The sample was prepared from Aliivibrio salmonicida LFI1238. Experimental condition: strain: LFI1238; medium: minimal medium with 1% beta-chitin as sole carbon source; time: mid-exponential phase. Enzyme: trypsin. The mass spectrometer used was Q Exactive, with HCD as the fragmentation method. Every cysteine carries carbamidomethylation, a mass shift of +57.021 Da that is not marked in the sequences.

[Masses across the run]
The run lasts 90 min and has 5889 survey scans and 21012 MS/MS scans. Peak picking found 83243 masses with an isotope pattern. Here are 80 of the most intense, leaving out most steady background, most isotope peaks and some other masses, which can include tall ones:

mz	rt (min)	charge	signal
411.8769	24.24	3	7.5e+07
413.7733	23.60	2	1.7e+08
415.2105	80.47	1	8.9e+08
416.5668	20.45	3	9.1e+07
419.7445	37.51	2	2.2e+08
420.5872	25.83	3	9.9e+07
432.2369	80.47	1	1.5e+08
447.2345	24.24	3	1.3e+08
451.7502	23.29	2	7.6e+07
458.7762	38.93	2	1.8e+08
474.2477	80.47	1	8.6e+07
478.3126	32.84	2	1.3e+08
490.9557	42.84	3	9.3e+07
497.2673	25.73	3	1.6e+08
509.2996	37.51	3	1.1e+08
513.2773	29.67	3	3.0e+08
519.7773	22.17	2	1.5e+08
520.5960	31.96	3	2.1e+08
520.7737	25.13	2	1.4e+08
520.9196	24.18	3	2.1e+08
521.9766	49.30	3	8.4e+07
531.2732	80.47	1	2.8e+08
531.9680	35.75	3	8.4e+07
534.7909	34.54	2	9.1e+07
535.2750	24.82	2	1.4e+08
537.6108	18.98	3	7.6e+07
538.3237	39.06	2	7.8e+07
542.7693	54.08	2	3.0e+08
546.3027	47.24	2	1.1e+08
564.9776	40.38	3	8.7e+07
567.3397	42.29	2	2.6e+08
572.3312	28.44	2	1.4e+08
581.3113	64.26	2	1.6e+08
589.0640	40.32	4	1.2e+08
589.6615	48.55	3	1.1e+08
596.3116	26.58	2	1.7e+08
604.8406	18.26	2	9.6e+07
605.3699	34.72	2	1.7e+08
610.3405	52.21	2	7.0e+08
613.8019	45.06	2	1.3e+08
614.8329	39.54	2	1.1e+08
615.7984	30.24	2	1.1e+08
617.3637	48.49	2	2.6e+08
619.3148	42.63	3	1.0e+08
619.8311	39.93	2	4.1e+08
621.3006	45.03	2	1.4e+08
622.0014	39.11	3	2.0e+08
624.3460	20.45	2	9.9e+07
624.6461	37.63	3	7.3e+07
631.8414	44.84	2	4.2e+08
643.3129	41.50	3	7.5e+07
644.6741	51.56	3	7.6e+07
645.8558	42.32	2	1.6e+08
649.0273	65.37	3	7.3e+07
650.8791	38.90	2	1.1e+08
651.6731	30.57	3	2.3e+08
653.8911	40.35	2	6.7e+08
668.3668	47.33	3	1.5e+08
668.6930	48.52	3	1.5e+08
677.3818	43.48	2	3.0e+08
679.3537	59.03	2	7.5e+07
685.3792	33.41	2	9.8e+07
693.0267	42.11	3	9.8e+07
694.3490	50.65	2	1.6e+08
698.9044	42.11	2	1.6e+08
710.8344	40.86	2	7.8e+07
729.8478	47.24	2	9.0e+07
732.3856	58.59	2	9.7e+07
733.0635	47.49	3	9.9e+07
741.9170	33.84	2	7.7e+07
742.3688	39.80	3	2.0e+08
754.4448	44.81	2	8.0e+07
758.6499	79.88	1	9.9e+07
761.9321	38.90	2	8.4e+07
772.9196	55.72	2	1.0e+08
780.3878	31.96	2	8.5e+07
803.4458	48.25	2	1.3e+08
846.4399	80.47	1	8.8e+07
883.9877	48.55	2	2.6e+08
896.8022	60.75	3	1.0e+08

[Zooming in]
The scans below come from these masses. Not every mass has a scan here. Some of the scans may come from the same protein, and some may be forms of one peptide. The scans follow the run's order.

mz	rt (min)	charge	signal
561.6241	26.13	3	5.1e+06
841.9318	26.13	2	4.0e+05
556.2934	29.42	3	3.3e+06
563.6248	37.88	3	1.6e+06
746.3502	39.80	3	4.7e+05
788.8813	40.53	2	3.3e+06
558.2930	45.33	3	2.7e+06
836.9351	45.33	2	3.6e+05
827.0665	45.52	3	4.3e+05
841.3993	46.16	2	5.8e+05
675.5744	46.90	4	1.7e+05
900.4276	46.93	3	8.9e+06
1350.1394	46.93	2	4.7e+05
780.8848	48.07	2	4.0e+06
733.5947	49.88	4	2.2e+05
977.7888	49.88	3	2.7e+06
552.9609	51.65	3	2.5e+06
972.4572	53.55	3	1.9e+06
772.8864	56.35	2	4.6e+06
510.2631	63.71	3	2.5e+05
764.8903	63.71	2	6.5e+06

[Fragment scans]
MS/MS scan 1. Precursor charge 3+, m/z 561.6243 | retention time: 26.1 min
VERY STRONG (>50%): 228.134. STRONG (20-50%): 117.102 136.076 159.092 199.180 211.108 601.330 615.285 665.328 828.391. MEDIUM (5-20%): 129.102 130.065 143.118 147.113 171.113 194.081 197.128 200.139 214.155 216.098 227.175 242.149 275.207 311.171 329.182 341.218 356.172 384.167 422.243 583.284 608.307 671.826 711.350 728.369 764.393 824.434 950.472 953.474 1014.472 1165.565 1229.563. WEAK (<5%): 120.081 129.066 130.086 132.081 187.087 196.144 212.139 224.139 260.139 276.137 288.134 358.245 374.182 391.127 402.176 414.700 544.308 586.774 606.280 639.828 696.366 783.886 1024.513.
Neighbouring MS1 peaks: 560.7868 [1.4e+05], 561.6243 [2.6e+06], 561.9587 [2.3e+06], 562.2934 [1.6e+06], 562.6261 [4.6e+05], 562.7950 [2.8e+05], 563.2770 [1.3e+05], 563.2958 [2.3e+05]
Putative peptide: VQIIGGTWYGGEM[Oxidation]KK (near certain)
From: Phosphoenolpyruvate carboxykinase (ATP) (pckA, B6EGP7)
Annotation: 228.134 b(2), 199.180 int. II-CO, 665.328 y(6), 159.092 W immonium, 211.108 b(2)-NH3, 136.076 Y immonium, 828.391 y(7), 601.330 y(6)-CH4SO, 615.285 y(11)++, 764.393 y(7)-CH4SO, 341.218 b(3), 1229.563 y(11), 1165.565 y(11)-CH4SO, 671.826 y(12)++, 129.102 y(1)-H2O, 1014.472 y(8), 227.175 int. II, 950.472 y(8)-CH4SO, 608.307 y(5), 214.155 int. QI-CO, 147.113 y(1), 200.139 a(2), 422.243 y(3), 583.284 y(11)-CH4SO++, 275.207 y(2), 242.149 int. QI, 216.098 int. GGT, 728.369 y(13)++, 329.182 int. IGGT, 544.308 y(5)-CH4SO, 586.774 y(10)++, 358.245 y(3)-CH4SO, 130.086 y(1)-NH3, 783.886 y(14)-NH3++, 414.700 y(7)++, 639.828 y(12)-CH4SO++, 402.176 int. GGTW, 391.127 int. GGEM[Oxidation], 276.137 int. M[Oxidation]K, 606.280 y(11)-H2O++, 260.139 int. TW-CO, 696.366 y(13)-CH4SO++, 288.134 int. TW
Apparently also in the isolation window: VAELCIQYK, charge 2, m/z 562.29; its peaks: 171.113 b(2), 711.350 y(5), 824.434 y(6), 953.474 y(7), 1024.513 y(8)

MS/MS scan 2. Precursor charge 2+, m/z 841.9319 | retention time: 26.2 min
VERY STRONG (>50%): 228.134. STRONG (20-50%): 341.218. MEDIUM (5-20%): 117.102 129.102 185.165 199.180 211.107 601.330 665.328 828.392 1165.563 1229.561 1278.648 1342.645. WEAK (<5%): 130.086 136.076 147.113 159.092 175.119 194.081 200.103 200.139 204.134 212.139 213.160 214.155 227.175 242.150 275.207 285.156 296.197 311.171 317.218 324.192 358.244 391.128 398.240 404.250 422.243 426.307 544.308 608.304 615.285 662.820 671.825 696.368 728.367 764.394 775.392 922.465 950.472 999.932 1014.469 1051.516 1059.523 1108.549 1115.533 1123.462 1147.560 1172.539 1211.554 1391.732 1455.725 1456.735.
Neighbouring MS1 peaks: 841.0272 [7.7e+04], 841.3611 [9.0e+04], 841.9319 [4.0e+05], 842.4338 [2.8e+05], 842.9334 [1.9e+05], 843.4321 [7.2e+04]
The same neutral mass as scan 1, at another charge and at about the same time. The peaks in common include that scan's y(5), y(6), y(7), y(8), y(11), y(11)++, y(12)++ and y(13)++.
Putative peptide: VQIIGGTWYGGEM[Oxidation]KK (near certain)
From: Phosphoenolpyruvate carboxykinase (ATP) (pckA, B6EGP7)
Annotation: 228.134 b(2), 341.218 b(3), 1229.561 y(11), 211.107 b(2)-NH3, 1165.563 y(11)-CH4SO, 1278.648 y(12)-CH4SO, 1342.645 y(12), 665.328 y(6), 199.180 int. II-CO, 129.102 y(1)-H2O, 828.392 y(7), 601.330 y(6)-CH4SO, 1391.732 y(13)-CH4SO, 764.394 y(7)-CH4SO, 1014.469 y(8), 1172.539 y(10), 1456.735 y(13) isotope, 1455.725 y(13), 214.155 int. QI-CO, 671.825 y(12)++, 728.367 y(13)++, 422.243 y(3), 227.175 int. II, 200.139 a(2), 358.244 y(3)-CH4SO, 615.285 y(11)++, 242.150 int. QI, 950.472 y(8)-CH4SO, 159.092 W immonium, 608.304 y(5), 147.113 y(1), 391.128 int. GGEM[Oxidation], 275.207 y(2), 136.076 Y immonium, 130.086 y(1)-NH3, 1211.554 y(11)-H2O, 324.192 b(3)-NH3, 1051.516 y(9)-CH4SO, 662.820 y(12)-H2O++, 544.308 y(5)-CH4SO, 696.368 y(13)-CH4SO++

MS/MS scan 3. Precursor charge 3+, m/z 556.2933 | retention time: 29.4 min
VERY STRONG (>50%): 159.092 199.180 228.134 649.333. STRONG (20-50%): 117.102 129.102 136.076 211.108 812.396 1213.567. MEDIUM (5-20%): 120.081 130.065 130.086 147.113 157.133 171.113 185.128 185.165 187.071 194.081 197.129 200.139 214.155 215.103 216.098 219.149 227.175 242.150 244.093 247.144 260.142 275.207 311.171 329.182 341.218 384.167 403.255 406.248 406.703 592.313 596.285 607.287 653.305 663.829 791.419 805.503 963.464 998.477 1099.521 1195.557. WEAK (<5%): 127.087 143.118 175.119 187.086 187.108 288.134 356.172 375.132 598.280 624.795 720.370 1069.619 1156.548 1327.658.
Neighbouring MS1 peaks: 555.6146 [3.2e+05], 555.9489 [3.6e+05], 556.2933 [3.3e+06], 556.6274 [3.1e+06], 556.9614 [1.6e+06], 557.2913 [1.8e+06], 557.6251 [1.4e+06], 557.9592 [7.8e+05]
Compared with scan 2, this peptide measures about 15.99 Da lighter. Recurring here: that scan's b(2), b(3), y(1) and y(2). Shifted by that mass: that scan's y(3) to 406.248, y(5) to 592.313, y(6) to 649.333, y(7) to 812.396, y(8) to 998.477.
Putative peptide: VQIIGGTWYGGEMKK (near certain)
From: Phosphoenolpyruvate carboxykinase (ATP) (pckA, B6EGP7)
Annotation: 228.134 b(2), 649.333 y(6), 159.092 W immonium, 199.180 int. II-CO, 136.076 Y immonium, 812.396 y(7), 129.102 y(1)-H2O, 1213.567 y(11), 211.108 b(2)-NH3, 998.477 y(8), 341.218 b(3), 607.287 y(11)++, 260.142 int. MK, 663.829 y(12)++, 244.093 int. GGE, 147.113 y(1), 275.207 y(2), 214.155 int. QI-CO, 227.175 int. II, 406.248 y(3), 592.313 y(5), 130.086 y(1)-NH3, 171.113 int. IG, 329.182 int. IGGT, 1099.521 y(9), 216.098 int. GGT, 1195.557 y(11)-H2O, 200.139 a(2), 187.071 int. GE, 242.150 int. QI, 406.703 y(7)++, 598.280 y(11)-H2O++, 143.118 int. IG-CO, 1156.548 y(10), 720.370 y(13)++, 288.134 int. TW, 375.132 int. GGEM

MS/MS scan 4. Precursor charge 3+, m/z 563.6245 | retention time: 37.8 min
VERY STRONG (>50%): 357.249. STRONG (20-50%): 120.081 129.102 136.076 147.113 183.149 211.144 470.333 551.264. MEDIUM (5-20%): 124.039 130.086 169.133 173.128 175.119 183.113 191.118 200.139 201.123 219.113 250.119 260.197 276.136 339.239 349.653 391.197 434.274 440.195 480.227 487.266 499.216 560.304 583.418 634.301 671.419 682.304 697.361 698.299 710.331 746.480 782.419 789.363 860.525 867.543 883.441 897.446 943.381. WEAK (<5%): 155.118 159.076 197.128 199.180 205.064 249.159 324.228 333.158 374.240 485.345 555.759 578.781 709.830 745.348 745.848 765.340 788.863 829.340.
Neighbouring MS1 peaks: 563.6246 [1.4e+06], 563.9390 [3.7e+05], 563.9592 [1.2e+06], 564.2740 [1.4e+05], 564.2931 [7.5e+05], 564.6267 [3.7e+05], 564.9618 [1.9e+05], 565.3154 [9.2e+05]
Putative peptide: KGM[Oxidation]FAM[Oxidation]MNYLLPLK (likely); KGM[Oxidation]FAMM[Oxidation]NYLLPLK (long shot)
From: Phosphoenolpyruvate carboxykinase (ATP) (pckA, B6EGP7)
Annotation under the best match: 357.249 y(3), 136.076 Y immonium, 147.113 y(1), 551.264 b(5), 129.102 y(1)-H2O, 120.081 F immonium, 470.333 y(4), 183.149 int. LP-CO, 211.144 int. LP, 130.086 y(1)-NH3, 583.418 y(5), 260.197 y(2), 480.227 b(4), 276.136 b(5)++, 746.480 y(6), 698.299 b(6), 634.301 b(6)-CH4SO, 943.381 b(8), 191.118 int. FA-CO, 391.197 int. NYL, 349.653 b(6)++, 487.266 b(5)-CH4SO, 860.525 y(7), 339.239 y(3)-H2O, 219.113 int. FA, 765.340 b(7)-CH4SO, 333.158 b(3), 829.340 b(7), 205.064 int. GM[Oxidation], 324.228 int. LLP

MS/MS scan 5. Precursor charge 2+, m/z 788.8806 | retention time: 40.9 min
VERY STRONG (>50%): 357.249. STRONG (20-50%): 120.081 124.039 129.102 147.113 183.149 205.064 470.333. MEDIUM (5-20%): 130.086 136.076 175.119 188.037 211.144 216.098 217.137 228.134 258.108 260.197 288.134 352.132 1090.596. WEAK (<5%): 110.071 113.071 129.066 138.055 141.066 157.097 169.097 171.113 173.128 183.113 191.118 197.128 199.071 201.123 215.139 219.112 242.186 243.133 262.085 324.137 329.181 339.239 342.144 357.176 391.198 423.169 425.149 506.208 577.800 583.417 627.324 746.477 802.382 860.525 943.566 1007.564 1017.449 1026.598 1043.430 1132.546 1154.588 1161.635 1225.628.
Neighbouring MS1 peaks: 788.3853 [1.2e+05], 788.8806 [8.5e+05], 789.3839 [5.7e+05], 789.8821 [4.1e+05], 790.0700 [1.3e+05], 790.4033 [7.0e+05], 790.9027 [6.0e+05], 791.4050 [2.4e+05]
Putative peptide: GM[Oxidation]FAMM[Dioxidation]NYLLPLK (toss-up); GM[Oxidation]FAM[Dioxidation]MNYLLPLK (long shot)
From: Phosphoenolpyruvate carboxykinase (ATP) (pckA, B6EGP7)
Annotation under the best match: 357.249 y(3), 205.064 b(2), 147.113 y(1), 129.102 y(1)-H2O, 183.149 int. LP-CO, 120.081 F immonium, 470.333 y(4), 211.144 int. LP, 260.197 y(2), 352.132 b(3), 136.076 Y immonium, 130.086 y(1)-NH3, 288.134 b(3)-CH4SO, 141.066 b(2)-CH4SO, 583.417 y(5), 423.169 b(4), 860.525 y(7), 219.112 int. FA, 191.118 int. FA-CO, 242.186 y(2)-H2O, 746.477 y(6), 1154.588 y(9), 324.137 a(3), 339.239 y(3)-H2O, 1043.430 b(9)-CH4SO, 577.800 y(9)++, 1225.628 y(10), 391.198 int. NYL

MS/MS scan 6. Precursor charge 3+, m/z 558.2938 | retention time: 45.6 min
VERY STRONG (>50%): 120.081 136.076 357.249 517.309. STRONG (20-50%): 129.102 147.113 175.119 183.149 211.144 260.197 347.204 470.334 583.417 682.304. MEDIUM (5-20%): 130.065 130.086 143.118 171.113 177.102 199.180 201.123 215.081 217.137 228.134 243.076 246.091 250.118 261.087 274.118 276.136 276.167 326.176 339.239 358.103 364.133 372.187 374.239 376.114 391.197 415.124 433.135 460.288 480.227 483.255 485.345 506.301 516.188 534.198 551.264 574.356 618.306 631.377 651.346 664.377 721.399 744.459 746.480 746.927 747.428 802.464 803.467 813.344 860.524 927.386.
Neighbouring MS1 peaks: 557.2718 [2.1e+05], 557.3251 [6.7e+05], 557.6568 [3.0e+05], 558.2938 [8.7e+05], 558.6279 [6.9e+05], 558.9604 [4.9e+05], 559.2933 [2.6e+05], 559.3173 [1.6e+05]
Putative peptide: KGM[Oxidation]FAMMNYLLPLK (near certain)
From: Phosphoenolpyruvate carboxykinase (ATP) (pckA, B6EGP7)
Annotation: 357.249 y(3), 136.076 Y immonium, 120.081 F immonium, 147.113 y(1), 682.304 b(6), 129.102 y(1)-H2O, 470.334 y(4), 211.144 int. LP, 183.149 int. LP-CO, 260.197 y(2), 583.417 y(5), 551.264 b(5), 130.086 y(1)-NH3, 618.306 b(6)-CH4SO, 746.480 y(6), 480.227 b(4), 391.197 int. NYL, 246.091 int. MN, 927.386 b(8), 860.524 y(7), 813.344 b(7), 276.136 b(5)++, 339.239 y(3)-H2O
Apparently also in the isolation window: VPTANVSVVDLTVNLK, charge 3, m/z 556.99; its peaks: 374.239 y(3), 483.255 b(5), 574.356 y(5), 802.464 y(7)

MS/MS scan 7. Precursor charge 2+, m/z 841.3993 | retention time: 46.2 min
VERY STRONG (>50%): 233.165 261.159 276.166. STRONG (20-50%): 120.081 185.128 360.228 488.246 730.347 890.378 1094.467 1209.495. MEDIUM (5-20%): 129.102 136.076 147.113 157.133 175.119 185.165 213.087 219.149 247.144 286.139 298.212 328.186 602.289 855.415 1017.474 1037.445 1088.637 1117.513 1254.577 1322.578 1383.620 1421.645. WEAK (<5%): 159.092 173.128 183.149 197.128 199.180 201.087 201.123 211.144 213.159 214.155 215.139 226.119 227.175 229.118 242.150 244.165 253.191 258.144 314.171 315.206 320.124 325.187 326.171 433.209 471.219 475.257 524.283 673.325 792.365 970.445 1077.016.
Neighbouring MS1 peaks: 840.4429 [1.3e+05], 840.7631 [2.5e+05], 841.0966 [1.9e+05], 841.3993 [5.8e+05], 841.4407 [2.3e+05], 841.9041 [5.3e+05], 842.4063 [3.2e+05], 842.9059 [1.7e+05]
Putative peptide: LFVIDGFCGANPDTR (very likely)
From: Phosphoenolpyruvate carboxykinase (ATP) (pckA, B6EGP7)
Annotation: 261.159 b(2), 276.166 y(2), 233.165 a(2), 120.081 F immonium, 1094.467 y(10), 1209.495 y(11), 890.378 y(8), 360.228 b(3), 488.246 y(4), 730.347 y(7), 1322.578 y(12), 175.119 y(1), 185.165 int. VI-CO, 602.289 y(5), 1037.445 y(9), 328.186 int. VID, 286.139 int. IDG, 247.144 int. FV, 213.087 int. PD, 1421.645 y(13), 219.149 int. FV-CO, 201.123 int. ID-CO, 433.209 int. IDGF, 673.325 y(6), 213.159 int. VI, 229.118 int. ID, 320.124 int. DGF, 471.219 y(4)-NH3, 475.257 int. FVID
Apparently also in the isolation window: ALLAGQSGIVNIEHFDTTEFTTR, charge 3, m/z 840.76; its peaks: 185.128 b(2), 298.212 b(3), 524.283 y(4), 855.415 y(7), 970.445 y(8), 1117.513 y(9), 1254.577 y(10), 1383.620 y(11)

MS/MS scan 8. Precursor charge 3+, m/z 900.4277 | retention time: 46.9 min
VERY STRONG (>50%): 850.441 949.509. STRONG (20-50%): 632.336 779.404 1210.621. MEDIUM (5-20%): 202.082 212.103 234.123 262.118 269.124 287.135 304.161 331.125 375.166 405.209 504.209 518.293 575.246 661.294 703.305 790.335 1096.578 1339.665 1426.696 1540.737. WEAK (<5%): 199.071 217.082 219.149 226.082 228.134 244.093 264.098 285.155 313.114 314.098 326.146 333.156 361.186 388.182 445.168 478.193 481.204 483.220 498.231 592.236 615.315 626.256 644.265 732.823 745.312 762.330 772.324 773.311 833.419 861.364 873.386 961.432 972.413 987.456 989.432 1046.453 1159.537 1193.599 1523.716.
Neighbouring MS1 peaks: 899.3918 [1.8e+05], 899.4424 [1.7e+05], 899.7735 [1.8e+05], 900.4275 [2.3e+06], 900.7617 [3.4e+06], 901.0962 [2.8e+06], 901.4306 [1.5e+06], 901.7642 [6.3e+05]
Putative peptide: ATNPNYEAQGLNSENFVAFNLTER (near certain)
From: Phosphoenolpyruvate carboxykinase (ATP) (pckA, B6EGP7)
Annotation: 850.441 y(7), 949.509 y(8), 779.404 y(6), 632.336 y(5), 1210.621 y(10), 212.103 int. NP, 1096.578 y(9), 405.209 y(3), 504.209 int. PNYE, 269.124 b(3)-H2O, 375.166 int. PNY, 518.293 y(4), 661.294 b(6), 262.118 int. NF, 287.135 b(3), 331.125 int. NSE, 304.161 y(2), 1426.696 y(12), 234.123 int. NF-CO, 703.305 int. PNYEAQ, 575.246 int. PNYEA, 790.335 b(7), 1339.665 y(11), 1540.737 y(13), 202.082 int. NS, 989.432 b(9), 226.082 int. EN-H2O, 1046.453 b(10), 644.265 b(6)-NH3, 773.311 b(7)-NH3, 313.114 int. NSE-H2O, 361.186 int. NFV, 217.082 int. SE, 833.419 y(7)-NH3, 333.156 int. AFN, 478.193 int. NYEA, 445.168 int. NSEN, 326.146 int. NPN, 498.231 b(5), 228.134 int. LN, 961.432 a(9), 1159.537 b(11), 615.315 y(5)-NH3, 972.413 b(9)-NH3, 244.093 int. EN, 1523.716 y(13)-NH3, 772.324 b(7)-H2O, 481.204 b(5)-NH3, 285.155 int. GLN, 388.182 y(3)-NH3, 1193.599 y(10)-NH3, 199.071 int. SE-H2O

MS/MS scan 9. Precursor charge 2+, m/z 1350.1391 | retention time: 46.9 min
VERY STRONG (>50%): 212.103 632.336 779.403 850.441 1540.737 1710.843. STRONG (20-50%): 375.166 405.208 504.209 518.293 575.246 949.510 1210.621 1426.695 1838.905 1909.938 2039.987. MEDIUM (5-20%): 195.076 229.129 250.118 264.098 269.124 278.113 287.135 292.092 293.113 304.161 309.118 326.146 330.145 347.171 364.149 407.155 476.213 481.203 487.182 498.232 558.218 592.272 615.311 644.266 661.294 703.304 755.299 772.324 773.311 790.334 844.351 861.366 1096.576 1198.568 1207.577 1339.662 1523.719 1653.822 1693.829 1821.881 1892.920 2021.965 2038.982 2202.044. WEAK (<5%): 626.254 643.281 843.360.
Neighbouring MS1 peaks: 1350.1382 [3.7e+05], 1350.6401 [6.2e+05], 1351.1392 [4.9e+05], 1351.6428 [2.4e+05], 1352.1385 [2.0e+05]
Same neutral mass as scan 8, at another charge and at about the same time. Recurring here: scan 8's y(6), y(7), y(8), y(9), y(10), y(11), y(12) and y(13).
Putative peptide: ATNPNYEAQGLNSENFVAFNLTER (near certain)
From: Phosphoenolpyruvate carboxykinase (ATP) (pckA, B6EGP7)
Annotation: 850.441 y(7), 1710.843 y(15), 212.103 int. NP, 779.403 y(6), 1540.737 y(13), 632.336 y(5), 375.166 int. PNY, 1909.938 y(17), 504.209 int. PNYE, 949.510 y(8), 1426.695 y(12), 405.208 y(3), 1210.621 y(10), 2039.987 y(18) isotope, 1838.905 y(16), 518.293 y(4), 575.246 int. PNYEA, 1096.576 y(9), 2038.982 y(18), 1821.881 y(16)-NH3, 1339.662 y(11), 661.294 b(6), 1653.822 y(14), 703.304 int. PNYEAQ, 304.161 y(2), 269.124 b(3)-H2O, 1523.719 y(13)-NH3, 287.135 b(3), 773.311 b(7)-NH3, 1693.829 y(15)-NH3, 293.113 int. YE, 790.334 b(7), 644.266 b(6)-NH3, 326.146 int. NPN, 2021.965 y(18)-NH3, 2202.044 y(19), 1892.920 y(17)-NH3, 364.149 int. YEA, 278.113 int. NY, 615.311 y(5)-NH3, 250.118 int. NY-CO, 481.203 b(5)-NH3, 1198.568 y(21)-NH3++, 861.366 b(8), 844.351 b(8)-NH3, 407.155 int. NYE, 498.232 b(5), 772.324 b(7)-H2O, 843.360 b(8)-H2O, 643.281 b(6)-H2O

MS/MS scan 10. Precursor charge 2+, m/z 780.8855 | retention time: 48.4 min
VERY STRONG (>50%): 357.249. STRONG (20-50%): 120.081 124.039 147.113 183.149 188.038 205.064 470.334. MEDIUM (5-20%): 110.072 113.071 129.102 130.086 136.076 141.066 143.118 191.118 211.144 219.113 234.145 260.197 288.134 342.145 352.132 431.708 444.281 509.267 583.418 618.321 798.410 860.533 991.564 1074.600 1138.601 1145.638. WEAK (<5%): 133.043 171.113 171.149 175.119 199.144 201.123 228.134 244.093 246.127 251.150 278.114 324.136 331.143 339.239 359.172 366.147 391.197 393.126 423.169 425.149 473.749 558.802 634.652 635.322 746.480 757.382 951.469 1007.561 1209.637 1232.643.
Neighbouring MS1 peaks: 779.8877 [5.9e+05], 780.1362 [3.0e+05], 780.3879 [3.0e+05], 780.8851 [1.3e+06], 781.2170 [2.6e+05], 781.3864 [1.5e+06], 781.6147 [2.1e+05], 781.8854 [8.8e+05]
Against scan 6, this peptide measures about 112.10 Da lighter. Recurring here: that scan's y(1), y(2), y(3), y(4), y(5) and y(6).
Putative peptide: GM[Oxidation]FAM[Oxidation]MNYLLPLK (likely); GM[Oxidation]FAMM[Oxidation]NYLLPLK (long shot)
From: Phosphoenolpyruvate carboxykinase (ATP) (pckA, B6EGP7)
Annotation under the best match: 357.249 y(3), 205.064 b(2), 120.081 F immonium, 147.113 y(1), 183.149 int. LP-CO, 470.334 y(4), 211.144 int. LP, 352.132 b(3), 260.197 y(2), 129.102 y(1)-H2O, 130.086 y(1)-NH3, 136.076 Y immonium, 288.134 b(3)-CH4SO, 191.118 int. FA-CO, 141.066 b(2)-CH4SO, 219.113 int. FA, 583.418 y(5), 1074.600 y(9)-CH4SO, 1138.601 y(9), 1145.638 y(10)-CH4SO, 991.564 y(8), 339.239 y(3)-H2O, 391.197 int. NYL, 423.169 b(4), 366.147 int. M[Oxidation]FA, 746.480 y(6), 1209.637 y(10), 324.136 a(3), 393.126 int. M[Oxidation]MN, 359.172 b(4)-CH4SO, 278.114 int. NY

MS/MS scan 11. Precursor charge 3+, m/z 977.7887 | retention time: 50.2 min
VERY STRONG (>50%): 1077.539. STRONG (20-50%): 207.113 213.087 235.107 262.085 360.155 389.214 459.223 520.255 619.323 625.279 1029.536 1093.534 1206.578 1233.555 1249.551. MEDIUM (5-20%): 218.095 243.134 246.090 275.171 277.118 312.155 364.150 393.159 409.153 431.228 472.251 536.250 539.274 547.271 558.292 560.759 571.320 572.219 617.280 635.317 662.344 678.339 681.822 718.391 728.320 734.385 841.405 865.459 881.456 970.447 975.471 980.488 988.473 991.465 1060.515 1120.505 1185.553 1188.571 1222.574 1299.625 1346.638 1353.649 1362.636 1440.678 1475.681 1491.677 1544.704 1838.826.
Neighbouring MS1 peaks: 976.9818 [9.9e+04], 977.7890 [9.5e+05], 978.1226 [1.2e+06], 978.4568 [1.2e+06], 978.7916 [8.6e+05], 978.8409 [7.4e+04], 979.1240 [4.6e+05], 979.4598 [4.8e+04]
Putative peptide: NM[Oxidation]FIRPTDEELESFEPDFVVMNGAK (near certain)
From: Phosphoenolpyruvate carboxykinase (ATP) (pckA, B6EGP7)
Annotation: 1077.539 y(10), 1249.551 b(10), 619.323 y(6), 360.155 int. PDF, 520.255 y(5), 213.087 int. PD, 625.279 b(10)++, 207.113 int. SF-CO, 262.085 b(2), 389.214 y(4), 459.223 int. PDFV, 235.107 int. SF, 1206.578 y(11), 865.459 y(8), 277.118 int. FE, 678.339 b(5), 243.134 int. EL, 718.391 y(7), 558.292 int. PDFVV, 409.153 b(3), 218.095 int. MN-CO, 246.090 int. MN, 1362.636 b(11), 1440.678 y(13), 1185.553 b(10)-CH4SO, 572.219 int. PTDEE, 275.171 y(3), 539.274 y(10)++, 1353.649 y(12), 681.822 b(11)++, 991.465 b(8), 1120.505 b(9), 980.488 y(9), 364.150 int. ESF, 1188.571 y(11)-H2O, 1491.677 b(12), 560.759 b(9)++, 1060.515 y(10)-NH3

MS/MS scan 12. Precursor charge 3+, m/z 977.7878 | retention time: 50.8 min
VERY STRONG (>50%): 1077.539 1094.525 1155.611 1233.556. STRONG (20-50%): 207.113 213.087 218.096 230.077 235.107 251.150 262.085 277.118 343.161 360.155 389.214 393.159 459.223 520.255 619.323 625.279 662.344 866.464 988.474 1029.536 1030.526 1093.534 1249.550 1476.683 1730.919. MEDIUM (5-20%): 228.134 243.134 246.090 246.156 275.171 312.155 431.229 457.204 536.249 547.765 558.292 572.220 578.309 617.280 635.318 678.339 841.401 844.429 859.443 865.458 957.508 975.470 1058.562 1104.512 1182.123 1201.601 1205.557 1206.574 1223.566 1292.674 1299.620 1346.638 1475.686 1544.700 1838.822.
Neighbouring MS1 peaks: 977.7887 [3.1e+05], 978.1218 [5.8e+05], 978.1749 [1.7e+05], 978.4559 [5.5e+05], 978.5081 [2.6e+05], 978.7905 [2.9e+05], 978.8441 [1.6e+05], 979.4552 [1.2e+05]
Putative peptide: NMFIRPTDEELESFEPDFVVM[Oxidation]NGAK (near certain)
From: Phosphoenolpyruvate carboxykinase (ATP) (pckA, B6EGP7)
Annotation: 1233.556 b(10), 360.155 int. PDF, 1093.534 y(10), 1029.536 y(10)-CH4SO, 459.223 int. PDFV, 218.096 a(2), 389.214 y(4), 393.159 b(3), 1476.683 b(12) isotope, 662.344 b(5), 246.090 b(2), 1475.686 b(12), 275.171 y(3), 975.470 b(8), 617.280 b(10)++, 635.318 y(6), 1346.638 b(11), 1544.700 b(13)-H2O, 1104.512 b(9), 536.249 y(5), 558.292 int. PDFVV, 1205.557 y(11)-NH3, 572.220 int. PTDEE, 1838.822 b(15)

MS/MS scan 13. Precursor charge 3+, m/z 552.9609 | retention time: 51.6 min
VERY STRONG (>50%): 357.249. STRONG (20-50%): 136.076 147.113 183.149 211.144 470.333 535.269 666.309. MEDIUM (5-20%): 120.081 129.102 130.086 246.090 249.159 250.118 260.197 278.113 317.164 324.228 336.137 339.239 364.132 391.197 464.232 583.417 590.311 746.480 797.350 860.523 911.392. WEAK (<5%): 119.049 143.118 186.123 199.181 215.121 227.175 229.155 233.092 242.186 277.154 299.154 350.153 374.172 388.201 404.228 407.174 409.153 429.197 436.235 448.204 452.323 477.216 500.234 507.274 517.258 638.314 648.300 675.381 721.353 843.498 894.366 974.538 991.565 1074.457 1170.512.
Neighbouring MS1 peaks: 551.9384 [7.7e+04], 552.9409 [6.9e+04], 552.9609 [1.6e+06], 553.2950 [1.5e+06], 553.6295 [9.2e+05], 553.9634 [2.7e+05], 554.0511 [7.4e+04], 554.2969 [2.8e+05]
Relative to scan 6, this peptide measures about 16.00 Da lighter. Shared peaks include scan 6's y(1), y(2), y(3), y(4), y(5), y(6) and y(7). Shifted by that mass: that scan's b(4) to 464.232, b(5) to 535.269, b(6) to 666.309, b(7) to 797.350, b(8) to 911.392.
Putative peptide: KGMFAMMNYLLPLK (near certain)
From: Phosphoenolpyruvate carboxykinase (ATP) (pckA, B6EGP7)
Annotation: 357.249 y(3), 136.076 Y immonium, 666.309 b(6), 470.333 y(4), 535.269 b(5), 183.149 int. LP-CO, 147.113 y(1), 211.144 int. LP, 129.102 y(1)-H2O, 583.417 y(5), 120.081 F immonium, 260.197 y(2), 130.086 y(1)-NH3, 911.392 b(8), 746.480 y(6), 391.197 int. NYL, 860.523 y(7), 797.350 b(7), 246.090 int. MN, 250.118 int. NY-CO, 464.232 b(4), 317.164 b(3), 278.113 int. NY, 339.239 y(3)-H2O, 249.159 int. YL-CO, 336.137 int. GMF, 324.228 int. LLP, 843.498 y(7)-NH3, 350.153 int. MFA, 507.274 a(5), 407.174 int. GMFA, 186.123 b(2), 452.323 y(4)-H2O, 299.154 b(3)-H2O, 894.366 b(8)-NH3, 1074.457 b(9), 277.154 int. YL, 974.538 y(8)-NH3, 199.181 int. LL-CO, 638.314 a(6), 409.153 int. MNY, 648.300 b(6)-H2O, 227.175 int. LL, 242.186 y(2)-H2O, 991.565 y(8), 517.258 b(5)-H2O, 436.235 a(4), 1170.512 b(10)-NH3

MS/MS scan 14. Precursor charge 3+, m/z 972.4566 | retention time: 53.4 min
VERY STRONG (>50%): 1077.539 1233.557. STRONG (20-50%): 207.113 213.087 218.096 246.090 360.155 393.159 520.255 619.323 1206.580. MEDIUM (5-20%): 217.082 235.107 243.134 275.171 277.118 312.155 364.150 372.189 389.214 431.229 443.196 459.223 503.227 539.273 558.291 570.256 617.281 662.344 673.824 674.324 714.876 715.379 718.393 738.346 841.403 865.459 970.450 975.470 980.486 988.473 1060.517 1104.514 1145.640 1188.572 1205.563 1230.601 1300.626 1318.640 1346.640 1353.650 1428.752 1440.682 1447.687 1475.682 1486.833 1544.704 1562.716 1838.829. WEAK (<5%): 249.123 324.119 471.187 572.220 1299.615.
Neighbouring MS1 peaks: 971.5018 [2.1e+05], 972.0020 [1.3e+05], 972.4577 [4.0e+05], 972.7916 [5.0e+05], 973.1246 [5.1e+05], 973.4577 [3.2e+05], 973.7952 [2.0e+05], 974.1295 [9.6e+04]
Compared with scan 12, the neutral mass is about 15.99 Da lighter. Shared peaks include that scan's b(9), b(10), b(10)++, b(11), b(12), b(15), y(3) and y(4). Shifted by that mass: scan 12's y(5) to 520.255, y(6) to 619.323, y(10) to 1077.539.
Putative peptide: NMFIRPTDEELESFEPDFVVMNGAK (near certain)
From: Phosphoenolpyruvate carboxykinase (ATP) (pckA, B6EGP7)
Annotation: 1077.539 y(10), 1233.557 b(10), 619.323 y(6), 520.255 y(5), 360.155 int. PDF, 393.159 b(3), 1206.580 y(11), 213.087 int. PD, 207.113 int. SF-CO, 218.096 a(2), 246.090 b(2), 389.214 y(4), 865.459 y(8), 459.223 int. PDFV, 662.344 b(5), 975.470 b(8), 235.107 int. SF, 539.273 y(10)++, 1475.682 b(12), 718.393 y(7), 1346.640 b(11), 617.281 b(10)++, 558.291 int. PDFVV, 1104.514 b(9), 1544.704 b(13)-H2O, 277.118 int. FE, 1440.682 y(13), 275.171 y(3), 1838.829 b(15), 980.486 y(9), 1353.650 y(12), 1318.640 a(11), 1060.517 y(10)-NH3, 243.134 int. EL, 1205.563 y(21)++, 1188.572 y(11)-H2O, 1562.716 b(13), 364.150 int. ESF, 674.324 b(11)++ isotope, 1447.687 a(12), 503.227 y(5)-NH3, 217.082 int. TD, 738.346 b(12)++, 372.189 y(4)-NH3, 673.824 b(11)++, 572.220 int. PTDEE, 249.123 int. FE-CO

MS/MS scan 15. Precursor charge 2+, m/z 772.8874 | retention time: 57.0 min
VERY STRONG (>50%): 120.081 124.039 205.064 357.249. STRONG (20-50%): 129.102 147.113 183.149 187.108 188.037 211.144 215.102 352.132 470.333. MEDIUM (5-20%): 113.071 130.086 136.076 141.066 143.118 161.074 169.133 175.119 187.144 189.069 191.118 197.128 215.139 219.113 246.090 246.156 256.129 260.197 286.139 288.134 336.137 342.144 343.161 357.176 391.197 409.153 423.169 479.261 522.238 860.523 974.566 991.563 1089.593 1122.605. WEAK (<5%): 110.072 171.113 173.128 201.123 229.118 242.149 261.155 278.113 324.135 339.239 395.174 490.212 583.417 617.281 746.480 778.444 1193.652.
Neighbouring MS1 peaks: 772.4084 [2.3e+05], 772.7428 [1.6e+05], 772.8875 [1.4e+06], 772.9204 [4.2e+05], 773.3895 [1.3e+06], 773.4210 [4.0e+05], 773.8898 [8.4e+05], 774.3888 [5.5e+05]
Compared with scan 6, the neutral mass is about 128.10 Da lighter. The peaks in common include scan 6's y(1), y(2), y(3), y(4), y(5), y(6) and y(7). Moved by the same mass: that scan's b(4) to 352.132 (b(3) here), b(5) to 423.169 (b(4) here).
Putative peptide: GM[Oxidation]FAMMNYLLPLK (near certain)
From: Phosphoenolpyruvate carboxykinase (ATP) (pckA, B6EGP7)
Annotation: 357.249 y(3), 205.064 b(2), 120.081 F immonium, 147.113 y(1), 183.149 int. LP-CO, 129.102 y(1)-H2O, 211.144 int. LP, 352.132 b(3), 470.333 y(4), 130.086 y(1)-NH3, 260.197 y(2), 136.076 Y immonium, 991.563 y(8), 219.113 int. FA, 141.066 b(2)-CH4SO, 391.197 int. NYL, 860.523 y(7), 191.118 int. FA-CO, 1122.605 y(9), 288.134 b(3)-CH4SO, 409.153 int. MNY, 423.169 b(4), 522.238 int. MNYL, 246.090 int. MN, 583.417 y(5), 339.239 y(3)-H2O, 746.480 y(6), 278.113 int. NY, 395.174 a(4), 490.212 b(5)-CH4SO, 324.135 a(3)

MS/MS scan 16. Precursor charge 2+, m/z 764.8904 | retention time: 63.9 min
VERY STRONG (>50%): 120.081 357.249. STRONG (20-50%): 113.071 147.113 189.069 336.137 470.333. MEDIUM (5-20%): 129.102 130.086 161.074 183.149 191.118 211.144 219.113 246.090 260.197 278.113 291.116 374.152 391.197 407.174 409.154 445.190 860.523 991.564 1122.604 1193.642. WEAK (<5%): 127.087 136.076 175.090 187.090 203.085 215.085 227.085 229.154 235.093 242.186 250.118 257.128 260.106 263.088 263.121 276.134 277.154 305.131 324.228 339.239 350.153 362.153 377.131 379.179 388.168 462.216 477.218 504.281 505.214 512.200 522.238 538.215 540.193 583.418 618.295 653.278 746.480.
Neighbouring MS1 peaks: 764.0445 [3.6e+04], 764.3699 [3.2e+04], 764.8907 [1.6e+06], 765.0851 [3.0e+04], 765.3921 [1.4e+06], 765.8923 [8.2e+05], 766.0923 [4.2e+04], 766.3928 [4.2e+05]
Relative to scan 15, this peptide measures about 15.99 Da lighter. Shared peaks include that scan's y(2), y(3), y(4), y(5), y(6), y(7), y(8) and y(9). Moved by the same mass: scan 15's b(2) to 189.069, b(3) to 336.137, b(4) to 407.174.
Putative peptide: GMFAMMNYLLPLK (near certain)
From: Phosphoenolpyruvate carboxykinase (ATP) (pckA, B6EGP7)
Annotation: 120.081 F immonium, 357.249 y(3), 147.113 y(1), 336.137 b(3), 189.069 b(2), 470.333 y(4), 183.149 int. LP-CO, 161.074 a(2), 211.144 int. LP, 219.113 int. FA, 260.197 y(2), 130.086 y(1)-NH3, 129.102 y(1)-H2O, 991.564 y(8), 191.118 int. FA-CO, 407.174 b(4), 391.197 int. NYL, 409.154 int. MNY, 860.523 y(7), 1122.604 y(9), 1193.642 y(10), 246.090 int. MN, 278.113 int. NY, 522.238 int. MNYL, 583.418 y(5), 379.179 a(4), 746.480 y(6), 350.153 int. MFA, 339.239 y(3)-H2O, 377.131 int. MMN, 136.076 Y immonium, 250.118 int. NY-CO, 504.281 int. NYLL, 175.090 int. AM-CO, 540.193 int. MMNY, 538.215 b(5), 203.085 int. AM, 235.093 int. MM-CO, 324.228 int. LLP, 277.154 int. YL, 242.186 y(2)-H2O, 263.088 int. MM

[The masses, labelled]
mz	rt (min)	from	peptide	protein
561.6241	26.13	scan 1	VQIIGGTWYGGEM[Oxidation]KK	pckA
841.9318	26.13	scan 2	VQIIGGTWYGGEM[Oxidation]KK	pckA
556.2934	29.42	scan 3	VQIIGGTWYGGEMKK	pckA
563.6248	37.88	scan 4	KGM[Oxidation]FAM[Oxidation]MNYLLPLK (site uncertain)	pckA
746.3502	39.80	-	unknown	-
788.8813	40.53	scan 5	GM[Oxidation]FAMM[Dioxidation]NYLLPLK (site uncertain)	pckA
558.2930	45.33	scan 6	KGM[Oxidation]FAMMNYLLPLK	pckA
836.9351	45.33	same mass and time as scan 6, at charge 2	KGM[Oxidation]FAMMNYLLPLK	pckA
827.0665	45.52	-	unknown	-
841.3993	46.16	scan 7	LFVIDGFCGANPDTR	pckA
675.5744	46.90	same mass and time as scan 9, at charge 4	ATNPNYEAQGLNSENFVAFNLTER	pckA
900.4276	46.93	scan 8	ATNPNYEAQGLNSENFVAFNLTER	pckA
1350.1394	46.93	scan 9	ATNPNYEAQGLNSENFVAFNLTER	pckA
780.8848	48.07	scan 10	GM[Oxidation]FAM[Oxidation]MNYLLPLK (site uncertain)	pckA
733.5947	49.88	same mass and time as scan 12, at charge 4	NMFIRPTDEELESFEPDFVVM[Oxidation]NGAK	pckA
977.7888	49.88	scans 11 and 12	NM[Oxidation]FIRPTDEELESFEPDFVVMNGAK	pckA
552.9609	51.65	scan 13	KGMFAMMNYLLPLK	pckA
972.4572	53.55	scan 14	NMFIRPTDEELESFEPDFVVMNGAK	pckA
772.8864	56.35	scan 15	GM[Oxidation]FAMMNYLLPLK	pckA
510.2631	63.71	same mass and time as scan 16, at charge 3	GMFAMMNYLLPLK	pckA
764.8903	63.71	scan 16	GMFAMMNYLLPLK	pckA

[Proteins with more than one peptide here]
- Scans 1, 2, 3, 4, 5, 6, 7, 8, 9, 10, 11, 12, 13, 14, 15 and 16: 6 peptides of Phosphoenolpyruvate carboxykinase (ATP) (pckA, B6EGP7). These scans cover residues 118-132 and 150-226 of its 541 residues.